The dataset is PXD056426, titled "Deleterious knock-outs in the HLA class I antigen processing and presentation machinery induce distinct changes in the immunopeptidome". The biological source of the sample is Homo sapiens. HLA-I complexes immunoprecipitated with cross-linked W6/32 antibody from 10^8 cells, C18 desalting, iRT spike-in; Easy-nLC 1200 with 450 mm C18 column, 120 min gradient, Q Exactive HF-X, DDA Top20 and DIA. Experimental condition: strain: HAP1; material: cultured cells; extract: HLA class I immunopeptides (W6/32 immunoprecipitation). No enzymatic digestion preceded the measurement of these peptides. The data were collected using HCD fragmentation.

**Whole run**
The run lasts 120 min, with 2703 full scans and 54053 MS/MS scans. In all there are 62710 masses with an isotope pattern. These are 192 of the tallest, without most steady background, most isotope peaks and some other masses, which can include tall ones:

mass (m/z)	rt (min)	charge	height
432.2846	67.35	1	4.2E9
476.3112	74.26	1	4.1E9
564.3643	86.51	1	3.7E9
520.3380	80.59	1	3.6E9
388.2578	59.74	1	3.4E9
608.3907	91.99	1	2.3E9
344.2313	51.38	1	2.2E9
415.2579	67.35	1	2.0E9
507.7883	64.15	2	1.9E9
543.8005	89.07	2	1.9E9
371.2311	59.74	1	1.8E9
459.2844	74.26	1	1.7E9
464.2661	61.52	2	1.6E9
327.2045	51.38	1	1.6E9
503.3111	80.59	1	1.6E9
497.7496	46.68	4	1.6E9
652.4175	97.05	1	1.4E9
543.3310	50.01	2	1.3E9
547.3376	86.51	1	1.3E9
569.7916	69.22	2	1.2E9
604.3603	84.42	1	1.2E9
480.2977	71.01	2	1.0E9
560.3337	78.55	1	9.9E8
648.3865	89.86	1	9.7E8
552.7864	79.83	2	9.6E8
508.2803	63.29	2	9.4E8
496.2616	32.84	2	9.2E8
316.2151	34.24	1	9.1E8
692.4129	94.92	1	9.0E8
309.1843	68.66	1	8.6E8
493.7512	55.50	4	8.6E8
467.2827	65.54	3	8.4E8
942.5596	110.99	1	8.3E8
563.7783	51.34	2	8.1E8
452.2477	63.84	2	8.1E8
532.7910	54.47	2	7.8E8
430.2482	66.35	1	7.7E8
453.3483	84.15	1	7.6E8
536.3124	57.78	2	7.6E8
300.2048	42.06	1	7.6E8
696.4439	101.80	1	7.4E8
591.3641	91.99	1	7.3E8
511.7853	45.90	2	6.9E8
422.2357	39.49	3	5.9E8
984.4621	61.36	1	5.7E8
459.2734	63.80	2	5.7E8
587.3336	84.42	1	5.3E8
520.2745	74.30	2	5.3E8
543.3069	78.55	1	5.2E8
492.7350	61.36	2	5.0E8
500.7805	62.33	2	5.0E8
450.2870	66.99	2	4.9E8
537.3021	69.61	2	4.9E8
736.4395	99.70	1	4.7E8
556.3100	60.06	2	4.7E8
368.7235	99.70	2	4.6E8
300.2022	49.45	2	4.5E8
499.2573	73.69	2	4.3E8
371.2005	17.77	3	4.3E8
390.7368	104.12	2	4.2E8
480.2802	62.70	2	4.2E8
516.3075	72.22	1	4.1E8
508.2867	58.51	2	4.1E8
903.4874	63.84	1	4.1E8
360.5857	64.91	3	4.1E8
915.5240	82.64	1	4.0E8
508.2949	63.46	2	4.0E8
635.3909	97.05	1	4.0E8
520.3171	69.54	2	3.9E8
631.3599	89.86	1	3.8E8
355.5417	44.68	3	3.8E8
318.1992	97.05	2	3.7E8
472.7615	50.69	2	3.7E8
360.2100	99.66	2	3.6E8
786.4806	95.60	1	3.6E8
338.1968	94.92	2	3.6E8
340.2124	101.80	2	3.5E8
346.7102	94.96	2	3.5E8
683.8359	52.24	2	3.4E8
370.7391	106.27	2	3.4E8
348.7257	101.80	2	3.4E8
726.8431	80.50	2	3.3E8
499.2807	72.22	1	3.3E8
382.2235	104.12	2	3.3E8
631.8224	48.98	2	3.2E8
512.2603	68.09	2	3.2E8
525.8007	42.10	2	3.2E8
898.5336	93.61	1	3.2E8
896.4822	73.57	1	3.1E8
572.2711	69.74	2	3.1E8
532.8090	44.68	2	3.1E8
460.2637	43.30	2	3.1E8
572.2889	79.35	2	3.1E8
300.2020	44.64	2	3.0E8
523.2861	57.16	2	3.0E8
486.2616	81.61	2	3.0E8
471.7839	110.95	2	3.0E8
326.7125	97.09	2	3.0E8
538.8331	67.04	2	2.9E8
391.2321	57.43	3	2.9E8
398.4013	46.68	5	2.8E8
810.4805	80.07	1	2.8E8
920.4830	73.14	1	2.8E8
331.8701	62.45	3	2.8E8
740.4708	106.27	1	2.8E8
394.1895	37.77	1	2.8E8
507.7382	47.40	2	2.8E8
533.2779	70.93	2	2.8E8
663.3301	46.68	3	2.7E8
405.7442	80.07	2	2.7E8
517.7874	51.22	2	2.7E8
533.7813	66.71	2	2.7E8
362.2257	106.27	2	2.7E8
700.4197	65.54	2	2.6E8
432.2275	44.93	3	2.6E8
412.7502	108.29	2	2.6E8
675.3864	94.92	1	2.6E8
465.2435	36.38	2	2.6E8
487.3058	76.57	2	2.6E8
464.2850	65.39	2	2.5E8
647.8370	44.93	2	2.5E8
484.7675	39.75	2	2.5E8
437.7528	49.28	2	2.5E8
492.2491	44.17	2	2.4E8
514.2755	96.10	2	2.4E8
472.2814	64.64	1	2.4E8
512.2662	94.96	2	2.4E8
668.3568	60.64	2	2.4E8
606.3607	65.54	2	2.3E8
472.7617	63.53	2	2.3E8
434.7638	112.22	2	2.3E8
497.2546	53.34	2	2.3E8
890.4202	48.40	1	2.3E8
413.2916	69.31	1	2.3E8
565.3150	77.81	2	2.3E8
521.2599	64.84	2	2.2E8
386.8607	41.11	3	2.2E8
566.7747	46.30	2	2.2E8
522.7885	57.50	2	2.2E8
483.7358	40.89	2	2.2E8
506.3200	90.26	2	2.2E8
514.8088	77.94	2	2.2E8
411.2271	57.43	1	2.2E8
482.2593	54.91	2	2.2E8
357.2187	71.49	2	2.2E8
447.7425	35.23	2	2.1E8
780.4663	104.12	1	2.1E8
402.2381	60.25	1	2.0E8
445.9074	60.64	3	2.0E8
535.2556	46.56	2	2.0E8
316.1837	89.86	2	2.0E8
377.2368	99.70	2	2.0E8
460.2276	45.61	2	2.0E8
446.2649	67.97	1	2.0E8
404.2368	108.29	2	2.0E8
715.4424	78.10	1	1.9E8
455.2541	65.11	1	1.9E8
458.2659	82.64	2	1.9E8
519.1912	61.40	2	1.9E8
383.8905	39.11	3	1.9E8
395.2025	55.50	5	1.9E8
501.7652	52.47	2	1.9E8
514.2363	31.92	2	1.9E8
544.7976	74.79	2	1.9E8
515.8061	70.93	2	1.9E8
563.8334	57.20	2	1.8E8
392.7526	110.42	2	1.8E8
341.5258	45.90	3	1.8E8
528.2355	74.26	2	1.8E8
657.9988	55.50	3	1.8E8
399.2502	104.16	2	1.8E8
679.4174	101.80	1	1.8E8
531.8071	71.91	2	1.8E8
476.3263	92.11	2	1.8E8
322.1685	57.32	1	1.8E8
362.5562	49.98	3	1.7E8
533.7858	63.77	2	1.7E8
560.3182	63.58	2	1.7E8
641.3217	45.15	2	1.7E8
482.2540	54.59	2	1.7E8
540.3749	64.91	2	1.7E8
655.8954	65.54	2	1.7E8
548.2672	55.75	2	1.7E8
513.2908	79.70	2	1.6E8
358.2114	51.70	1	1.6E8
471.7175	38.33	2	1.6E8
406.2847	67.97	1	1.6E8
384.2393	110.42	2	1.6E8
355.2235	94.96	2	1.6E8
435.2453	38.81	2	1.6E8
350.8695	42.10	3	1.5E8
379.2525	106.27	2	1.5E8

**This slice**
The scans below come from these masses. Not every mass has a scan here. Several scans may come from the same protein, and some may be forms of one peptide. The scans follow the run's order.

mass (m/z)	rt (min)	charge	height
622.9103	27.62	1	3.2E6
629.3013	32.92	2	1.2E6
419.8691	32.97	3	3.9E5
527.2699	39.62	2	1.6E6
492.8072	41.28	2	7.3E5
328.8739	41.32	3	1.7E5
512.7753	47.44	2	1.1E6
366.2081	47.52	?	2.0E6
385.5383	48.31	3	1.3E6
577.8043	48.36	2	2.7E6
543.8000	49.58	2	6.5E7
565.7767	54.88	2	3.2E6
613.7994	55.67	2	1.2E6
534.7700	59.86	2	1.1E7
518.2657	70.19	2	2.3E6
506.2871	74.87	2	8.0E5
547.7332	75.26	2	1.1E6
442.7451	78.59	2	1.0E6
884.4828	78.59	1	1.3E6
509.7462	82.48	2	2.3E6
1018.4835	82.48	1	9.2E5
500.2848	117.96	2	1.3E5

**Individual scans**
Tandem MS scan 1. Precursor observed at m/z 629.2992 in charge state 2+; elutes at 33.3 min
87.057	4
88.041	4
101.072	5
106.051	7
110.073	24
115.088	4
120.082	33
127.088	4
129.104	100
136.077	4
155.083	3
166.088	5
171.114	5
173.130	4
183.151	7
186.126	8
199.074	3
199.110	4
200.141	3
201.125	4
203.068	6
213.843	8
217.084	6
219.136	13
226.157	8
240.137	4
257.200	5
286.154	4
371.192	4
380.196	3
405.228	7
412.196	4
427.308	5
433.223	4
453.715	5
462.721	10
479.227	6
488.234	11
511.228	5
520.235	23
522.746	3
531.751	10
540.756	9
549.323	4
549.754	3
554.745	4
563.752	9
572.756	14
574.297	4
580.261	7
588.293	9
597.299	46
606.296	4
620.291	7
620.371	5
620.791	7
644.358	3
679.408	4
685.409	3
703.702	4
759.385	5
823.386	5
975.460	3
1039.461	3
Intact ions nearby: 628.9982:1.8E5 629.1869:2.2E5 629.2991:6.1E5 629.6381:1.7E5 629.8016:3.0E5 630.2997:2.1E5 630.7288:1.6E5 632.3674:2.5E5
Interpreted peaks:
Imm-D 88.041
Imm-F 120.082
y2-H2O+ 201.125
y2+ 219.136
b2+ 286.154
a3+ 405.228
b6++ 412.196
b3+ 433.223
b7-H2O++ 453.715
b7++ 462.721
b8-H2O++ 511.228
b8++ 520.235
b9-H2O++ 554.745
b9++ 563.752
b4+ 580.261
p-CH4SO++ 597.299
p-H2O++ 620.291
p-NH3++ 620.791
b5-CH4SO+ 644.358
b6-CH4SO+ 759.385
b6+ 823.386
b8-CH4SO+ 975.460
b8+ 1039.461
Candidate: REFM[Oxidation]KDTDSI (0.99)
Source protein: Exportin-1 (XPO1, O14980)

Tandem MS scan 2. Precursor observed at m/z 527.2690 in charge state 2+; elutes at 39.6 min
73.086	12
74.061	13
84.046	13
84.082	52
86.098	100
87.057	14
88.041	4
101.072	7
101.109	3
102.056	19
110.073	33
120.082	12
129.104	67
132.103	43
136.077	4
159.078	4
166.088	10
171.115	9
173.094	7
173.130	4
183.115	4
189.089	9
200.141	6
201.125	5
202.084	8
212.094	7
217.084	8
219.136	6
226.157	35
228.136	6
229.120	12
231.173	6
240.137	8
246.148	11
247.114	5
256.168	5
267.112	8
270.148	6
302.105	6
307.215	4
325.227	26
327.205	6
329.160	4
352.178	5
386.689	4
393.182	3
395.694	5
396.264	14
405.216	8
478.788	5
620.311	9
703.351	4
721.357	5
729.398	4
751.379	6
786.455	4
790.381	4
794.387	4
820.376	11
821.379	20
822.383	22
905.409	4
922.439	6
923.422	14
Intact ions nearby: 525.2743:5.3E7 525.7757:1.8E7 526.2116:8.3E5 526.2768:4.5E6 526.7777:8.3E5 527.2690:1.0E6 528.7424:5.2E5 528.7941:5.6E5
Interpreted peaks:
Imm-T 74.061
Imm-E-H2O 84.046
Imm-K-NH3 84.082
Imm-L/I 86.098
Imm-N 87.057
Imm-Q 101.072
a1+ 101.109
Imm-E 102.056
Imm-F 120.082
y1+ 132.103
y2-H2O+ 228.136
y2-NH3+ 229.120
b2-H2O+ 240.137
y2+ 246.148
b6-H2O++ 352.178
b7-H2O++ 395.694
b3+ 405.216
b5+ 620.311
b6-H2O+ 703.351
b6+ 721.357
b7-H2O+ 790.381
b8-NH3+ 905.409
b8+ 922.439
Candidate: KEFSQTSNL (0.99)
Source protein: Zinc finger protein 197 (ZNF197, O14709)

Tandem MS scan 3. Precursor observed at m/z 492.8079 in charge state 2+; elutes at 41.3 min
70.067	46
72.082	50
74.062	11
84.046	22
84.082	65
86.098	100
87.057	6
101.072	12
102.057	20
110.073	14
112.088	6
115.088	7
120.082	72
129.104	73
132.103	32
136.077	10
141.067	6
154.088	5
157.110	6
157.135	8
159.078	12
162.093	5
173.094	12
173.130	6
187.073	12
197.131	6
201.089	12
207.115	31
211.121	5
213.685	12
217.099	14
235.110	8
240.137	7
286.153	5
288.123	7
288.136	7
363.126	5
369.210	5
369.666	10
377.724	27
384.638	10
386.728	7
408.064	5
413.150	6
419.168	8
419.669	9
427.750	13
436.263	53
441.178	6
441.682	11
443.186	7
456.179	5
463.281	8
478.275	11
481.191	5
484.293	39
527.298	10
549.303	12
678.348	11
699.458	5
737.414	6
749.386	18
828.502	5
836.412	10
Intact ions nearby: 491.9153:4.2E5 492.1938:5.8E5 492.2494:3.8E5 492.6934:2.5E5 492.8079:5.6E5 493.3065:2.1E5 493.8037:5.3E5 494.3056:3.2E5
Interpreted peaks:
Imm-V 72.082
Imm-E-H2O 84.046
Imm-L/I 86.098
Imm-Q 101.072
Imm-E 102.057
Imm-R-NH3 112.088
y1+ 132.103
b2+ 286.153
b6-NH3++ 369.210
b6++ 377.724
p-NH3++ 484.293
b4+ 527.298
y6+ 699.458
b6-NH3+ 737.414
y7+ 828.502
Candidate: RELQARVL (0.99)
Source protein: Tetratricopeptide repeat protein 21B (TTC21B, Q7Z4L5)

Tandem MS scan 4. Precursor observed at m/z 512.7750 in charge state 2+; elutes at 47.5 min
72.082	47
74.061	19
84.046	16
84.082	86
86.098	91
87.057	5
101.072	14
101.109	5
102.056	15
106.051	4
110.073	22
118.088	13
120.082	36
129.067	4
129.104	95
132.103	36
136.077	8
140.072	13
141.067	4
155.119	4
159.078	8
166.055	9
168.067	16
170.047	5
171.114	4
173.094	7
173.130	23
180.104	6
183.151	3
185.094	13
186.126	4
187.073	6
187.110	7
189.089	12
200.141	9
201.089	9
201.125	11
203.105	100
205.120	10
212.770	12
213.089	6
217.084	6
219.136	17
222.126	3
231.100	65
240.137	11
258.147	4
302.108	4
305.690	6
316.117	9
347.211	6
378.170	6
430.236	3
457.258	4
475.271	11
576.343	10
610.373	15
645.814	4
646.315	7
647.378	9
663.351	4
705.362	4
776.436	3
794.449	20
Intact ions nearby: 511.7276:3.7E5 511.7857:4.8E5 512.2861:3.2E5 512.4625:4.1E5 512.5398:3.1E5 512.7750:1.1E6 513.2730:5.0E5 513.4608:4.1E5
Interpreted peaks:
a1+ 74.061
Imm-E-H2O 84.046
Imm-K-NH3 84.082
Imm-L/I 86.098
Imm-Q 101.072
Imm-K 101.109
Imm-E 102.056
Imm-F 120.082
y1+ 132.103
int(TS) 189.089
int(AK) 200.141
y2-H2O+ 201.125
a2+ 203.105
b2-H2O+ 213.089
y2+ 219.136
b2+ 231.100
int(FAK) 347.211
b3+ 378.170
y4-H2O+ 430.236
int(FAKQ) 475.271
y5+ 576.343
y6+ 647.378
b6+ 705.362
y7-H2O+ 776.436
y7+ 794.449
Candidate: TEFAKQTSL (0.99)
Source protein: TGF-beta-activated kinase 1 and MAP3K7-binding protein 1 (TAB1, Q15750)

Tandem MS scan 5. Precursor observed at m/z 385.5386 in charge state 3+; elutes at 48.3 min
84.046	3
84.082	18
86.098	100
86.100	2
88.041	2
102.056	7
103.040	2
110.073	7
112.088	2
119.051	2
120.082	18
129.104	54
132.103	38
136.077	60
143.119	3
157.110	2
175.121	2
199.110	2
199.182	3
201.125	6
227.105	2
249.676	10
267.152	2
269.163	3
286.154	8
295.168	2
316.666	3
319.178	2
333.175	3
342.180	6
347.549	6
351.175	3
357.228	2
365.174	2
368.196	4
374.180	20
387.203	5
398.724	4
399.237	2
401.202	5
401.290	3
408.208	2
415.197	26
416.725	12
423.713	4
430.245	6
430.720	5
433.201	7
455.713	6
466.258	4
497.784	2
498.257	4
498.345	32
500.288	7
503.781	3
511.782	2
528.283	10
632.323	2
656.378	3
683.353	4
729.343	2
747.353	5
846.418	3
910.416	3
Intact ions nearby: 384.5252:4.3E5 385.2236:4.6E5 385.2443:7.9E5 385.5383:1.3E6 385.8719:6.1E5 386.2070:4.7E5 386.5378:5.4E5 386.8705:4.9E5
Interpreted peaks:
Imm-E-H2O 84.046
Imm-K-NH3 84.082
Imm-L/I 86.098
Imm-D 88.041
Imm-E 102.056
Imm-R-NH3 112.088
y1+ 132.103
Imm-Y 136.077
b2+ 286.154
y2+ 295.168
b5++ 316.666
b6-H2O++ 365.174
b6++ 374.180
b7++ 430.720
b5+ 632.323
b6-CH4SO+ 683.353
b6-H2O+ 729.343
b6+ 747.353
Candidate: REKM[Oxidation]ADIYL (0.99)
Source protein: Tetratricopeptide repeat protein 21B (TTC21B, Q7Z4L5)
Probable co-eluting peptide: REEIKPIRL (3+, m/z 385.24): y3+ 401.290, b3+ 415.197, y4+ 498.345, b4+ 528.283, b5+ 656.378

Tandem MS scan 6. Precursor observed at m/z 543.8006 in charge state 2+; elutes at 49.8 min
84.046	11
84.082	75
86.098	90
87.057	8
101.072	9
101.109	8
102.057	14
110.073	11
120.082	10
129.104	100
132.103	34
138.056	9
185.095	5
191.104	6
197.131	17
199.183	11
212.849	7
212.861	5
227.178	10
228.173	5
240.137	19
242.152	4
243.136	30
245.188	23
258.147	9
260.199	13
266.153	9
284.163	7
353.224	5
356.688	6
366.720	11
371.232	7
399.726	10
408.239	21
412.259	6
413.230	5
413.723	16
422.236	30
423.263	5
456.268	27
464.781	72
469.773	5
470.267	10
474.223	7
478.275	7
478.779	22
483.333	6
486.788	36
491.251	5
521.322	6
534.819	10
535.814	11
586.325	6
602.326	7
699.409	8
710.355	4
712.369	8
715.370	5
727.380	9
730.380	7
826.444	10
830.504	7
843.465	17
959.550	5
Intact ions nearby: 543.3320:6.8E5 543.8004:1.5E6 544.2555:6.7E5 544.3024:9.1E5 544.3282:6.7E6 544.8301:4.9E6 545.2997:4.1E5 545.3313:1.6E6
Interpreted peaks:
Imm-E-H2O 84.046
Imm-K-NH3 84.082
Imm-L/I 86.098
Imm-N 87.057
Imm-Q 101.072
a1+ 101.109
Imm-E 102.057
y1+ 132.103
b2-H2O+ 240.137
b4++ 243.136
b2+ 258.147
b3-H2O+ 353.224
b3+ 371.232
b7++ 413.723
y5+ 602.326
b6-NH3+ 710.355
b6+ 727.380
b7+ 826.444
Candidate: KEINQNVEI (0.99)
Source protein: Protein bicaudal D homolog 2 (BICD2, Q8TD16)

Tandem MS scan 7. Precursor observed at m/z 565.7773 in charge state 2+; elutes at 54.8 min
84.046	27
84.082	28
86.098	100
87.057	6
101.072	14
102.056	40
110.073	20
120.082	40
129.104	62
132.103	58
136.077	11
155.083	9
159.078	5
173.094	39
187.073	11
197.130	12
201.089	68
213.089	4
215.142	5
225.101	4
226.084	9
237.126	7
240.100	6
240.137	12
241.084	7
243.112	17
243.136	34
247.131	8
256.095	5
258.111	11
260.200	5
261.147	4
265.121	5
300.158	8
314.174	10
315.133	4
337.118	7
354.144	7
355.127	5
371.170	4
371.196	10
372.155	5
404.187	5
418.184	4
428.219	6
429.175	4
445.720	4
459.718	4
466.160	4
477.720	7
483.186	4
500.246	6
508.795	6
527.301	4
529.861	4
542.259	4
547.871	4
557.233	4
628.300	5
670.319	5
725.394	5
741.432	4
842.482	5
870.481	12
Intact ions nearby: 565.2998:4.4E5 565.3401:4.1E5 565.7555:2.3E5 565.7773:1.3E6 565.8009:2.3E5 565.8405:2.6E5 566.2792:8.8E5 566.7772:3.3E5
Interpreted peaks:
Imm-E-H2O 84.046
Imm-L/I 86.098
Imm-N 87.057
Imm-Q 101.072
Imm-E 102.056
y1+ 132.103
a2+ 173.094
b2+ 201.089
y2-H2O+ 243.136
y2+ 261.147
int(ELG) 300.158
b3+ 314.174
int(GEQ) 315.133
int(EQN-H2O) 354.144
int(QNQ) 371.170
b4+ 371.196
int(EQN) 372.155
int(LGEQ) 428.219
int(GEQN) 429.175
b6+ 628.300
Candidate: AELGEQNQEL (0.99)
Source protein: Nucleolar protein 9 (NOP9, Q86U38)

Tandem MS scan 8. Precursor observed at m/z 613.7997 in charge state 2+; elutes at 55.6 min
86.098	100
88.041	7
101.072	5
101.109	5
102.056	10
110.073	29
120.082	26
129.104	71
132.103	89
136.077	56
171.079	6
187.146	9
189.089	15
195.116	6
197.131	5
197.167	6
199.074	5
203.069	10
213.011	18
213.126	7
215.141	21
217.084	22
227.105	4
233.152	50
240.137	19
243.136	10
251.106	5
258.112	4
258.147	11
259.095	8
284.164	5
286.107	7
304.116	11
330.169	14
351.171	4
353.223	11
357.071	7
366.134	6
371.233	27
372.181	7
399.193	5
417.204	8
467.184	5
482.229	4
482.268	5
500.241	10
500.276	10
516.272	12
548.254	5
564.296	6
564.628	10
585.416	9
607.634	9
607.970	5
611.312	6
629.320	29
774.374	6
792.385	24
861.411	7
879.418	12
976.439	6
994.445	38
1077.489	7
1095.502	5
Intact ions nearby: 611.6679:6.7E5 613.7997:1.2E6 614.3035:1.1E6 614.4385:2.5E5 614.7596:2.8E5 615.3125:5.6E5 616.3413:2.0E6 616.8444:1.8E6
Interpreted peaks:
Imm-L/I 86.098
Imm-D 88.041
a1+ 101.109
Imm-E 102.056
y1+ 132.103
Imm-Y 136.077
int(DT-CO) 189.089
int(DT-H2O) 199.074
int(SD) 203.069
y2-H2O+ 215.141
int(DT) 217.084
y2+ 233.152
b2-H2O+ 240.137
int(EI) 243.136
int(YS) 251.106
b2+ 258.147
int(EE) 259.095
int(SDT-H2O) 286.107
int(SDT) 304.116
y3-H2O+ 330.169
b3-H2O+ 353.223
int(YSD) 366.134
b3+ 371.233
int(EIE) 372.181
y4-H2O+ 417.204
int(YSDT) 467.184
b4-H2O+ 482.268
b4+ 500.276
b9++ 548.254
b5-H2O+ 611.312
b5+ 629.320
b6-H2O+ 774.374
b6+ 792.385
b7-H2O+ 861.411
b7+ 879.418
b8-H2O+ 976.439
b8+ 994.445
b9-H2O+ 1077.489
b9+ 1095.502
Candidate: KEIEEYSDTL (0.99)
Source protein: 5'-3' DNA helicase ZGRF1 (ZGRF1, Q86YA3)

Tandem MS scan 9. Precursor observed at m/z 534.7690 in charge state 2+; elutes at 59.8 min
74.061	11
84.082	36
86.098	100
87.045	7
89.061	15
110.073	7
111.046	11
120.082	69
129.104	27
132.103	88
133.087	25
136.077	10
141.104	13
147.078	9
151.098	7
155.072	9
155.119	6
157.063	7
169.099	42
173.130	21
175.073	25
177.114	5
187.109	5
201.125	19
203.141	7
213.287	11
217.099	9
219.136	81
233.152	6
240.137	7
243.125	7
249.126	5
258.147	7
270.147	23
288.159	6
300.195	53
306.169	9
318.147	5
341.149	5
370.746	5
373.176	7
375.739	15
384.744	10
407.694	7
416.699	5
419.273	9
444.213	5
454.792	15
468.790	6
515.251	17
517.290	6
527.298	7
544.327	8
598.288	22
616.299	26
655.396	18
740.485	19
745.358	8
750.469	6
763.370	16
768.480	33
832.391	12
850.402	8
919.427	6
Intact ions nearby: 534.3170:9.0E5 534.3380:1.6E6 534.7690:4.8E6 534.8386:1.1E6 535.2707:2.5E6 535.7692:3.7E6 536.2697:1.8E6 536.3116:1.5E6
Interpreted peaks:
Imm-T 74.061
Imm-K-NH3 84.082
Imm-L/I 86.098
Imm-F 120.082
y1+ 132.103
int(SS-CO) 147.078
int(SS-H2O) 157.063
int(SS) 175.073
y2-H2O+ 201.125
y2+ 219.136
b2-H2O+ 240.137
b5-H2O++ 249.126
b2+ 258.147
y3-H2O+ 288.159
y3+ 306.169
b3+ 373.176
b8-H2O++ 416.699
b4+ 444.213
b5+ 515.251
b6-H2O+ 598.288
b6+ 616.299
b7-H2O+ 745.358
b7+ 763.370
b8-H2O+ 832.391
b8+ 850.402
b9-H2O+ 919.427
Candidate: KEDAATFSSL (0.99)
Source protein: Protein bicaudal D homolog 2 (BICD2, Q8TD16) (or a close relative)

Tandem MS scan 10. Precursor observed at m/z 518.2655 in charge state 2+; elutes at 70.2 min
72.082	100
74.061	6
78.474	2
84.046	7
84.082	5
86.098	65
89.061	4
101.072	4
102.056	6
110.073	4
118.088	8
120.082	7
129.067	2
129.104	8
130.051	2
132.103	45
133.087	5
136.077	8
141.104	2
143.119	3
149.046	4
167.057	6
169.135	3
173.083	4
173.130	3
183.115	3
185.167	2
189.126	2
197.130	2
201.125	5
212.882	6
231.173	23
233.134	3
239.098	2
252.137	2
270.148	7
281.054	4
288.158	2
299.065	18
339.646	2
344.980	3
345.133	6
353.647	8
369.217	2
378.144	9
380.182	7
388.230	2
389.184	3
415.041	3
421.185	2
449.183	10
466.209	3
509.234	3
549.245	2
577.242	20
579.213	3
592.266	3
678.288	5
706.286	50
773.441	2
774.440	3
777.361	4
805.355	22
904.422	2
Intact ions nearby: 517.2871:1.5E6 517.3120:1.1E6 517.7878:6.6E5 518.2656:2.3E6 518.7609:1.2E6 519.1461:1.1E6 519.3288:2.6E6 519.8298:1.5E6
Interpreted peaks:
Imm-V 72.082
a1+ 84.046
Imm-L/I 86.098
Imm-Q 101.072
Imm-E 102.056
Imm-H 110.073
y1+ 132.103
y2+ 231.173
b6-NH3++ 345.133
b6++ 353.647
b3+ 378.144
a4+ 421.185
b4+ 449.183
int(EHAQ) 466.209
a5+ 549.245
b5+ 577.242
a6+ 678.288
b6+ 706.286
a7+ 777.361
b7+ 805.355
b8+ 904.422
Candidate: [Gln->pyro-Glu]-QEHAQEVVL (0.99)
Source protein: Pumilio homolog 3 (PUM3, Q15397)

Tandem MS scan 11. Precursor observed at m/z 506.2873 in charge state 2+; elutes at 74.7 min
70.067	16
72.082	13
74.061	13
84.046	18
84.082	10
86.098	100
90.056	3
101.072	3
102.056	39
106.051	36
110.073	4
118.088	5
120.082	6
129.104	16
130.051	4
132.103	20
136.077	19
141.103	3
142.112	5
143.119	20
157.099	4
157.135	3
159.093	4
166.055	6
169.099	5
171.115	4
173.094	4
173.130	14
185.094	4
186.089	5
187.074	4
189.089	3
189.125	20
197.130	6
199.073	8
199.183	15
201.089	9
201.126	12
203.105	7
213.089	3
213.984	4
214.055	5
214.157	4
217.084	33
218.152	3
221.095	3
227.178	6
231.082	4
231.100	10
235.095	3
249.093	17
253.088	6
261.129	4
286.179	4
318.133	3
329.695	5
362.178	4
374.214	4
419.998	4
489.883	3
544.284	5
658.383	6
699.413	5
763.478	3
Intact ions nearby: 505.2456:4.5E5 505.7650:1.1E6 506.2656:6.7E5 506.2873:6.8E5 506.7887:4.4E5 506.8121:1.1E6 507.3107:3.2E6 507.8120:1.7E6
Interpreted peaks:
a1+ 74.061
Imm-K-NH3 84.082
Imm-L/I 86.098
y1+ 132.103
Imm-Y 136.077
y2-H2O+ 171.115
b2-CH4SO+ 185.094
y2+ 189.125
a2+ 221.095
b2-H2O+ 231.082
b2+ 249.093
b3+ 362.178
y7+ 763.478
Candidate: TM[Oxidation]IKGLYGI (0.99)
Source protein: L-lactate dehydrogenase A chain (LDHA, P00338)

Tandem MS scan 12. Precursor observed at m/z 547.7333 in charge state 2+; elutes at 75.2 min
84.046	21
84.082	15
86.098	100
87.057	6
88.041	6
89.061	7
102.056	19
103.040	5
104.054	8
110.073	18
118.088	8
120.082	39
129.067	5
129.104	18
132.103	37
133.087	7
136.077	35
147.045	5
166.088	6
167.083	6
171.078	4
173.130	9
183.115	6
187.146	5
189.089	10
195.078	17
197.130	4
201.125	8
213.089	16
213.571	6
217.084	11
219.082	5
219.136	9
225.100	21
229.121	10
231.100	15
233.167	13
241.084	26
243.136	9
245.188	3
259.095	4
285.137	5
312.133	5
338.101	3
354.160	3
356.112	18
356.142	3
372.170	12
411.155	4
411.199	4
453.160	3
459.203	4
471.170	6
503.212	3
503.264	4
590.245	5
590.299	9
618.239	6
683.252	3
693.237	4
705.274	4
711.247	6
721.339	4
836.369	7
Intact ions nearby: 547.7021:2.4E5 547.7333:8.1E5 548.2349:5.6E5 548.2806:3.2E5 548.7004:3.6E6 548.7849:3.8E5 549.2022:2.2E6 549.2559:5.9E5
Interpreted peaks:
Imm-E-H2O 84.046
Imm-L/I 86.098
Imm-D 88.041
a1+ 102.056
Imm-M 104.054
Imm-H 110.073
Imm-F 120.082
y1+ 132.103
y2-H2O+ 201.125
int(MS) 219.082
y2+ 219.136
int(SH) 225.100
a2+ 231.100
b2-H2O+ 241.084
b2+ 259.095
int(HF) 285.137
int(SHF-H2O) 354.160
b3-H2O+ 356.112
int(MSH) 356.142
int(SHF) 372.170
int(SHFS) 459.203
int(DMSH) 471.170
int(MSHF) 503.212
y4+ 503.264
y5+ 590.299
b6-H2O+ 711.247
y6+ 721.339
y7+ 836.369
Candidate: EEDMSHFSL (0.99)
Source protein: Polycomb group RING finger protein 6 (PCGF6, Q9BYE7)

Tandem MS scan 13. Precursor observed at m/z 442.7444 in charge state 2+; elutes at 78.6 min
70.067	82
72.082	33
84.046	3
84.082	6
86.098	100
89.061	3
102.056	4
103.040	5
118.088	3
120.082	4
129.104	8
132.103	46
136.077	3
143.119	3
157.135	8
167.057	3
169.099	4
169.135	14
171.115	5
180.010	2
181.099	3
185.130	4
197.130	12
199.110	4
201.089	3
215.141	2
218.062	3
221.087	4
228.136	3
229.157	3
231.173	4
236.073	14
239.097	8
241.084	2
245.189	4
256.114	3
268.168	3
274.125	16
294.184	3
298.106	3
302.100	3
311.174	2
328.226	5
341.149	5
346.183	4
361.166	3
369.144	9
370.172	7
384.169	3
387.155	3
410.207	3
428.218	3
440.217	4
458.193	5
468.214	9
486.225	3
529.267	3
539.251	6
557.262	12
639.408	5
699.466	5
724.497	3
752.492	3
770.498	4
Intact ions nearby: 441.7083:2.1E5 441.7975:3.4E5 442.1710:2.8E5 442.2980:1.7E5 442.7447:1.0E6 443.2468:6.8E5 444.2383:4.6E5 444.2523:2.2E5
Interpreted peaks:
Imm-P 70.067
Imm-V 72.082
Imm-E-H2O 84.046
Imm-L/I 86.098
a1+ 102.056
y1+ 132.103
int(AV-CO) 143.119
int(AP) 169.099
int(PV-CO) 169.135
int(AV) 171.115
int(PV) 197.130
int(GAV) 228.136
y2+ 231.173
b2-H2O+ 241.084
int(VAP) 268.168
b3-H2O+ 298.106
y3+ 328.226
b4-H2O+ 369.144
b4+ 387.155
b5-H2O+ 468.214
b5+ 486.225
a6+ 529.267
b6-H2O+ 539.251
b6+ 557.262
Candidate: EEGAVAPVL (0.99)
Source protein: Rho family-interacting cell polarization regulator 1 (RIPOR1, Q6ZS17)

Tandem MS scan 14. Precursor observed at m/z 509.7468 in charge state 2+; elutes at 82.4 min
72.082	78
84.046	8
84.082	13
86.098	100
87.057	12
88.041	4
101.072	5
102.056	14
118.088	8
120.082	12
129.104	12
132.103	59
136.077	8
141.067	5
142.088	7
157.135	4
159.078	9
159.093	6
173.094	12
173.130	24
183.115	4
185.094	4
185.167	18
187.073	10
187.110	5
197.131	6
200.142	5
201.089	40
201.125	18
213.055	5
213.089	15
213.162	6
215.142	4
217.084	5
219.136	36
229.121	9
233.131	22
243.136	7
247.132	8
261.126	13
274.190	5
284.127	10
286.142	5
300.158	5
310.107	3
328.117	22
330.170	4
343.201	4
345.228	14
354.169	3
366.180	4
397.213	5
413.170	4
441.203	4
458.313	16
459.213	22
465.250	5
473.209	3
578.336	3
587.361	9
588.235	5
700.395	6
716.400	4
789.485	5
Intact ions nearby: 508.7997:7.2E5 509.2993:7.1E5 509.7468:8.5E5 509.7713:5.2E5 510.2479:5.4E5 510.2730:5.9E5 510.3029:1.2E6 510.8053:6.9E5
Interpreted peaks:
Imm-V 72.082
Imm-E-H2O 84.046
Imm-L/I 86.098
Imm-D 88.041
Imm-E 102.056
y1+ 132.103
Imm-Y 136.077
a2+ 173.094
int(PD-CO) 185.094
int(VP) 197.131
b2+ 201.089
int(PD) 213.089
y2-H2O+ 229.121
int(PY-CO) 233.131
y2+ 247.132
int(PY) 261.126
b3+ 300.158
int(PDD) 328.117
b4+ 397.213
y4-H2O+ 441.203
y4+ 459.213
int(PYPD) 473.209
int(PYPDD) 588.235
Candidate: AEVPYPDDL (0.98)
Source protein: Superkiller complex protein 2 (SKIC2, Q15477)

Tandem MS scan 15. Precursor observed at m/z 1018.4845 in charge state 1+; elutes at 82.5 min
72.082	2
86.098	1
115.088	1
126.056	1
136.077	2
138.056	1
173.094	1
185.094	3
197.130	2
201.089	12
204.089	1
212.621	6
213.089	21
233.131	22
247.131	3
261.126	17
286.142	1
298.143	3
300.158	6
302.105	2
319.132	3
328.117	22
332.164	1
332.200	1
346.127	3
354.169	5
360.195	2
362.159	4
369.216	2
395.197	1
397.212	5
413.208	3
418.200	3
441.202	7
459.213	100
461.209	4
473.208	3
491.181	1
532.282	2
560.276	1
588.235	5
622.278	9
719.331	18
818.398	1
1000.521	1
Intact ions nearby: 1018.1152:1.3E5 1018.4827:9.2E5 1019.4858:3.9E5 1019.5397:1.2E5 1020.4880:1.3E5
Same neutral mass as scan 14, at another charge and at about the same time. Shared peaks include that scan's b2+, b3+, b4+, y2+ and y4+.
Interpreted peaks:
Imm-V 72.082
Imm-L/I 86.098
Imm-Y 136.077
a2+ 173.094
int(PD-CO) 185.094
int(VP) 197.130
b2+ 201.089
int(PD) 213.089
int(PY-CO) 233.131
y2+ 247.131
int(PY) 261.126
b3+ 300.158
int(PDD) 328.117
int(VPY) 360.195
y3+ 362.159
a4+ 369.216
b4+ 397.212
y4-H2O+ 441.202
y4+ 459.213
int(PYPD) 473.208
int(YPDD) 491.181
a5+ 532.282
b5+ 560.276
int(PYPDD) 588.235
y5+ 622.278
y6+ 719.331
y7+ 818.398
Candidate: AEVPYPDDL (0.99)
Source protein: Superkiller complex protein 2 (SKIC2, Q15477)

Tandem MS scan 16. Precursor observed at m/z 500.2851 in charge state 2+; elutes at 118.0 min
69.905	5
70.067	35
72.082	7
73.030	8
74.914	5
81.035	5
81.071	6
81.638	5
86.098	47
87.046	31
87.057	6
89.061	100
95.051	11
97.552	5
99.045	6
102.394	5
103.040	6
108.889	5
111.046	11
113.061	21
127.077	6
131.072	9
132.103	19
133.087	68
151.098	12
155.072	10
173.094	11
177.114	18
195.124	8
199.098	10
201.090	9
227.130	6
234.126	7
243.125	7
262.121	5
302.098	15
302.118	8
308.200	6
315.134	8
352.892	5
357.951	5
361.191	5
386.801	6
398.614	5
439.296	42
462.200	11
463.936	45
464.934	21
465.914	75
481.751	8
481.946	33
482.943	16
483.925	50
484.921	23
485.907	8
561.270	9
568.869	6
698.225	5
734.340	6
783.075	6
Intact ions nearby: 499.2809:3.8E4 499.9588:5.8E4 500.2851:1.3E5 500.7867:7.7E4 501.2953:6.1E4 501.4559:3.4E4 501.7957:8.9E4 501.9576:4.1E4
Interpreted peaks:
Imm-P 70.067
Imm-V 72.082
Imm-L/I 86.098
Imm-N 87.057
y1+ 132.103
a2+ 173.094
b2+ 201.090
int(PPL) 308.200
b3+ 315.134
int(NFV) 361.191
y4+ 439.296
b4+ 462.200
b5+ 561.270
Candidate: AENFVPPLL (0.99)
Source protein: Exportin-1 (XPO1, O14980)

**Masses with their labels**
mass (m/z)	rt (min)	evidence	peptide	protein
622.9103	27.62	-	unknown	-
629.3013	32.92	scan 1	REFM[Oxidation]KDTDSI	XPO1
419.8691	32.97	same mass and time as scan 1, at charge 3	REFM[Oxidation]KDTDSI	XPO1
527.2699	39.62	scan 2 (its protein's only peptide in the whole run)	KEFSQTSNL	ZNF197 (rests on one peptide)
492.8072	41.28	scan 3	RELQARVL	TTC21B
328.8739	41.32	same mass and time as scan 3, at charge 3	RELQARVL	TTC21B
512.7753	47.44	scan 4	TEFAKQTSL	TAB1
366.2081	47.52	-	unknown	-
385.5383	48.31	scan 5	REKM[Oxidation]ADIYL	TTC21B
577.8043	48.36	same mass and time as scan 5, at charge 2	REKM[Oxidation]ADIYL	TTC21B
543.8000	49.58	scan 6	KEINQNVEI	BICD2
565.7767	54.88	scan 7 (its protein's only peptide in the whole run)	AELGEQNQEL	NOP9 (rests on one peptide)
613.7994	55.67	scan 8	KEIEEYSDTL	ZGRF1
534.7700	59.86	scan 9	KEDAATFSSL	BICD2 (or a close relative)
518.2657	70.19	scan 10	[Gln->pyro-Glu]-QEHAQEVVL	PUM3
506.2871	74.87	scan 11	TM[Oxidation]IKGLYGI	LDHA
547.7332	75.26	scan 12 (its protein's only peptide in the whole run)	EEDMSHFSL	PCGF6 (rests on one peptide)
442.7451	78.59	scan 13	EEGAVAPVL	RIPOR1
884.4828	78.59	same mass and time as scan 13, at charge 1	EEGAVAPVL	RIPOR1
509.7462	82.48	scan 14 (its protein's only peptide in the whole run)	AEVPYPDDL	SKIC2 (rests on one peptide)
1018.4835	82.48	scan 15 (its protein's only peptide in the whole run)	AEVPYPDDL	SKIC2 (rests on one peptide)
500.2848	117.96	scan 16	AENFVPPLL	XPO1

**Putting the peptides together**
- Scans 1 and 16: 2 peptides of Exportin-1 (XPO1, O14980). These scans cover residues 442-451 and 773-781 of its 1071 residues.
- Scans 3 and 5: 2 peptides of Tetratricopeptide repeat protein 21B (TTC21B, Q7Z4L5). These scans cover residues 691-699 and 858-865 of its 1316 residues.
- Scans 6 and 9: 2 peptides of Protein bicaudal D homolog 2 (BICD2, Q8TD16). These scans cover residues 150-158 and 737-746 of its 824 residues. 1 of the peptides could also come from a close relative.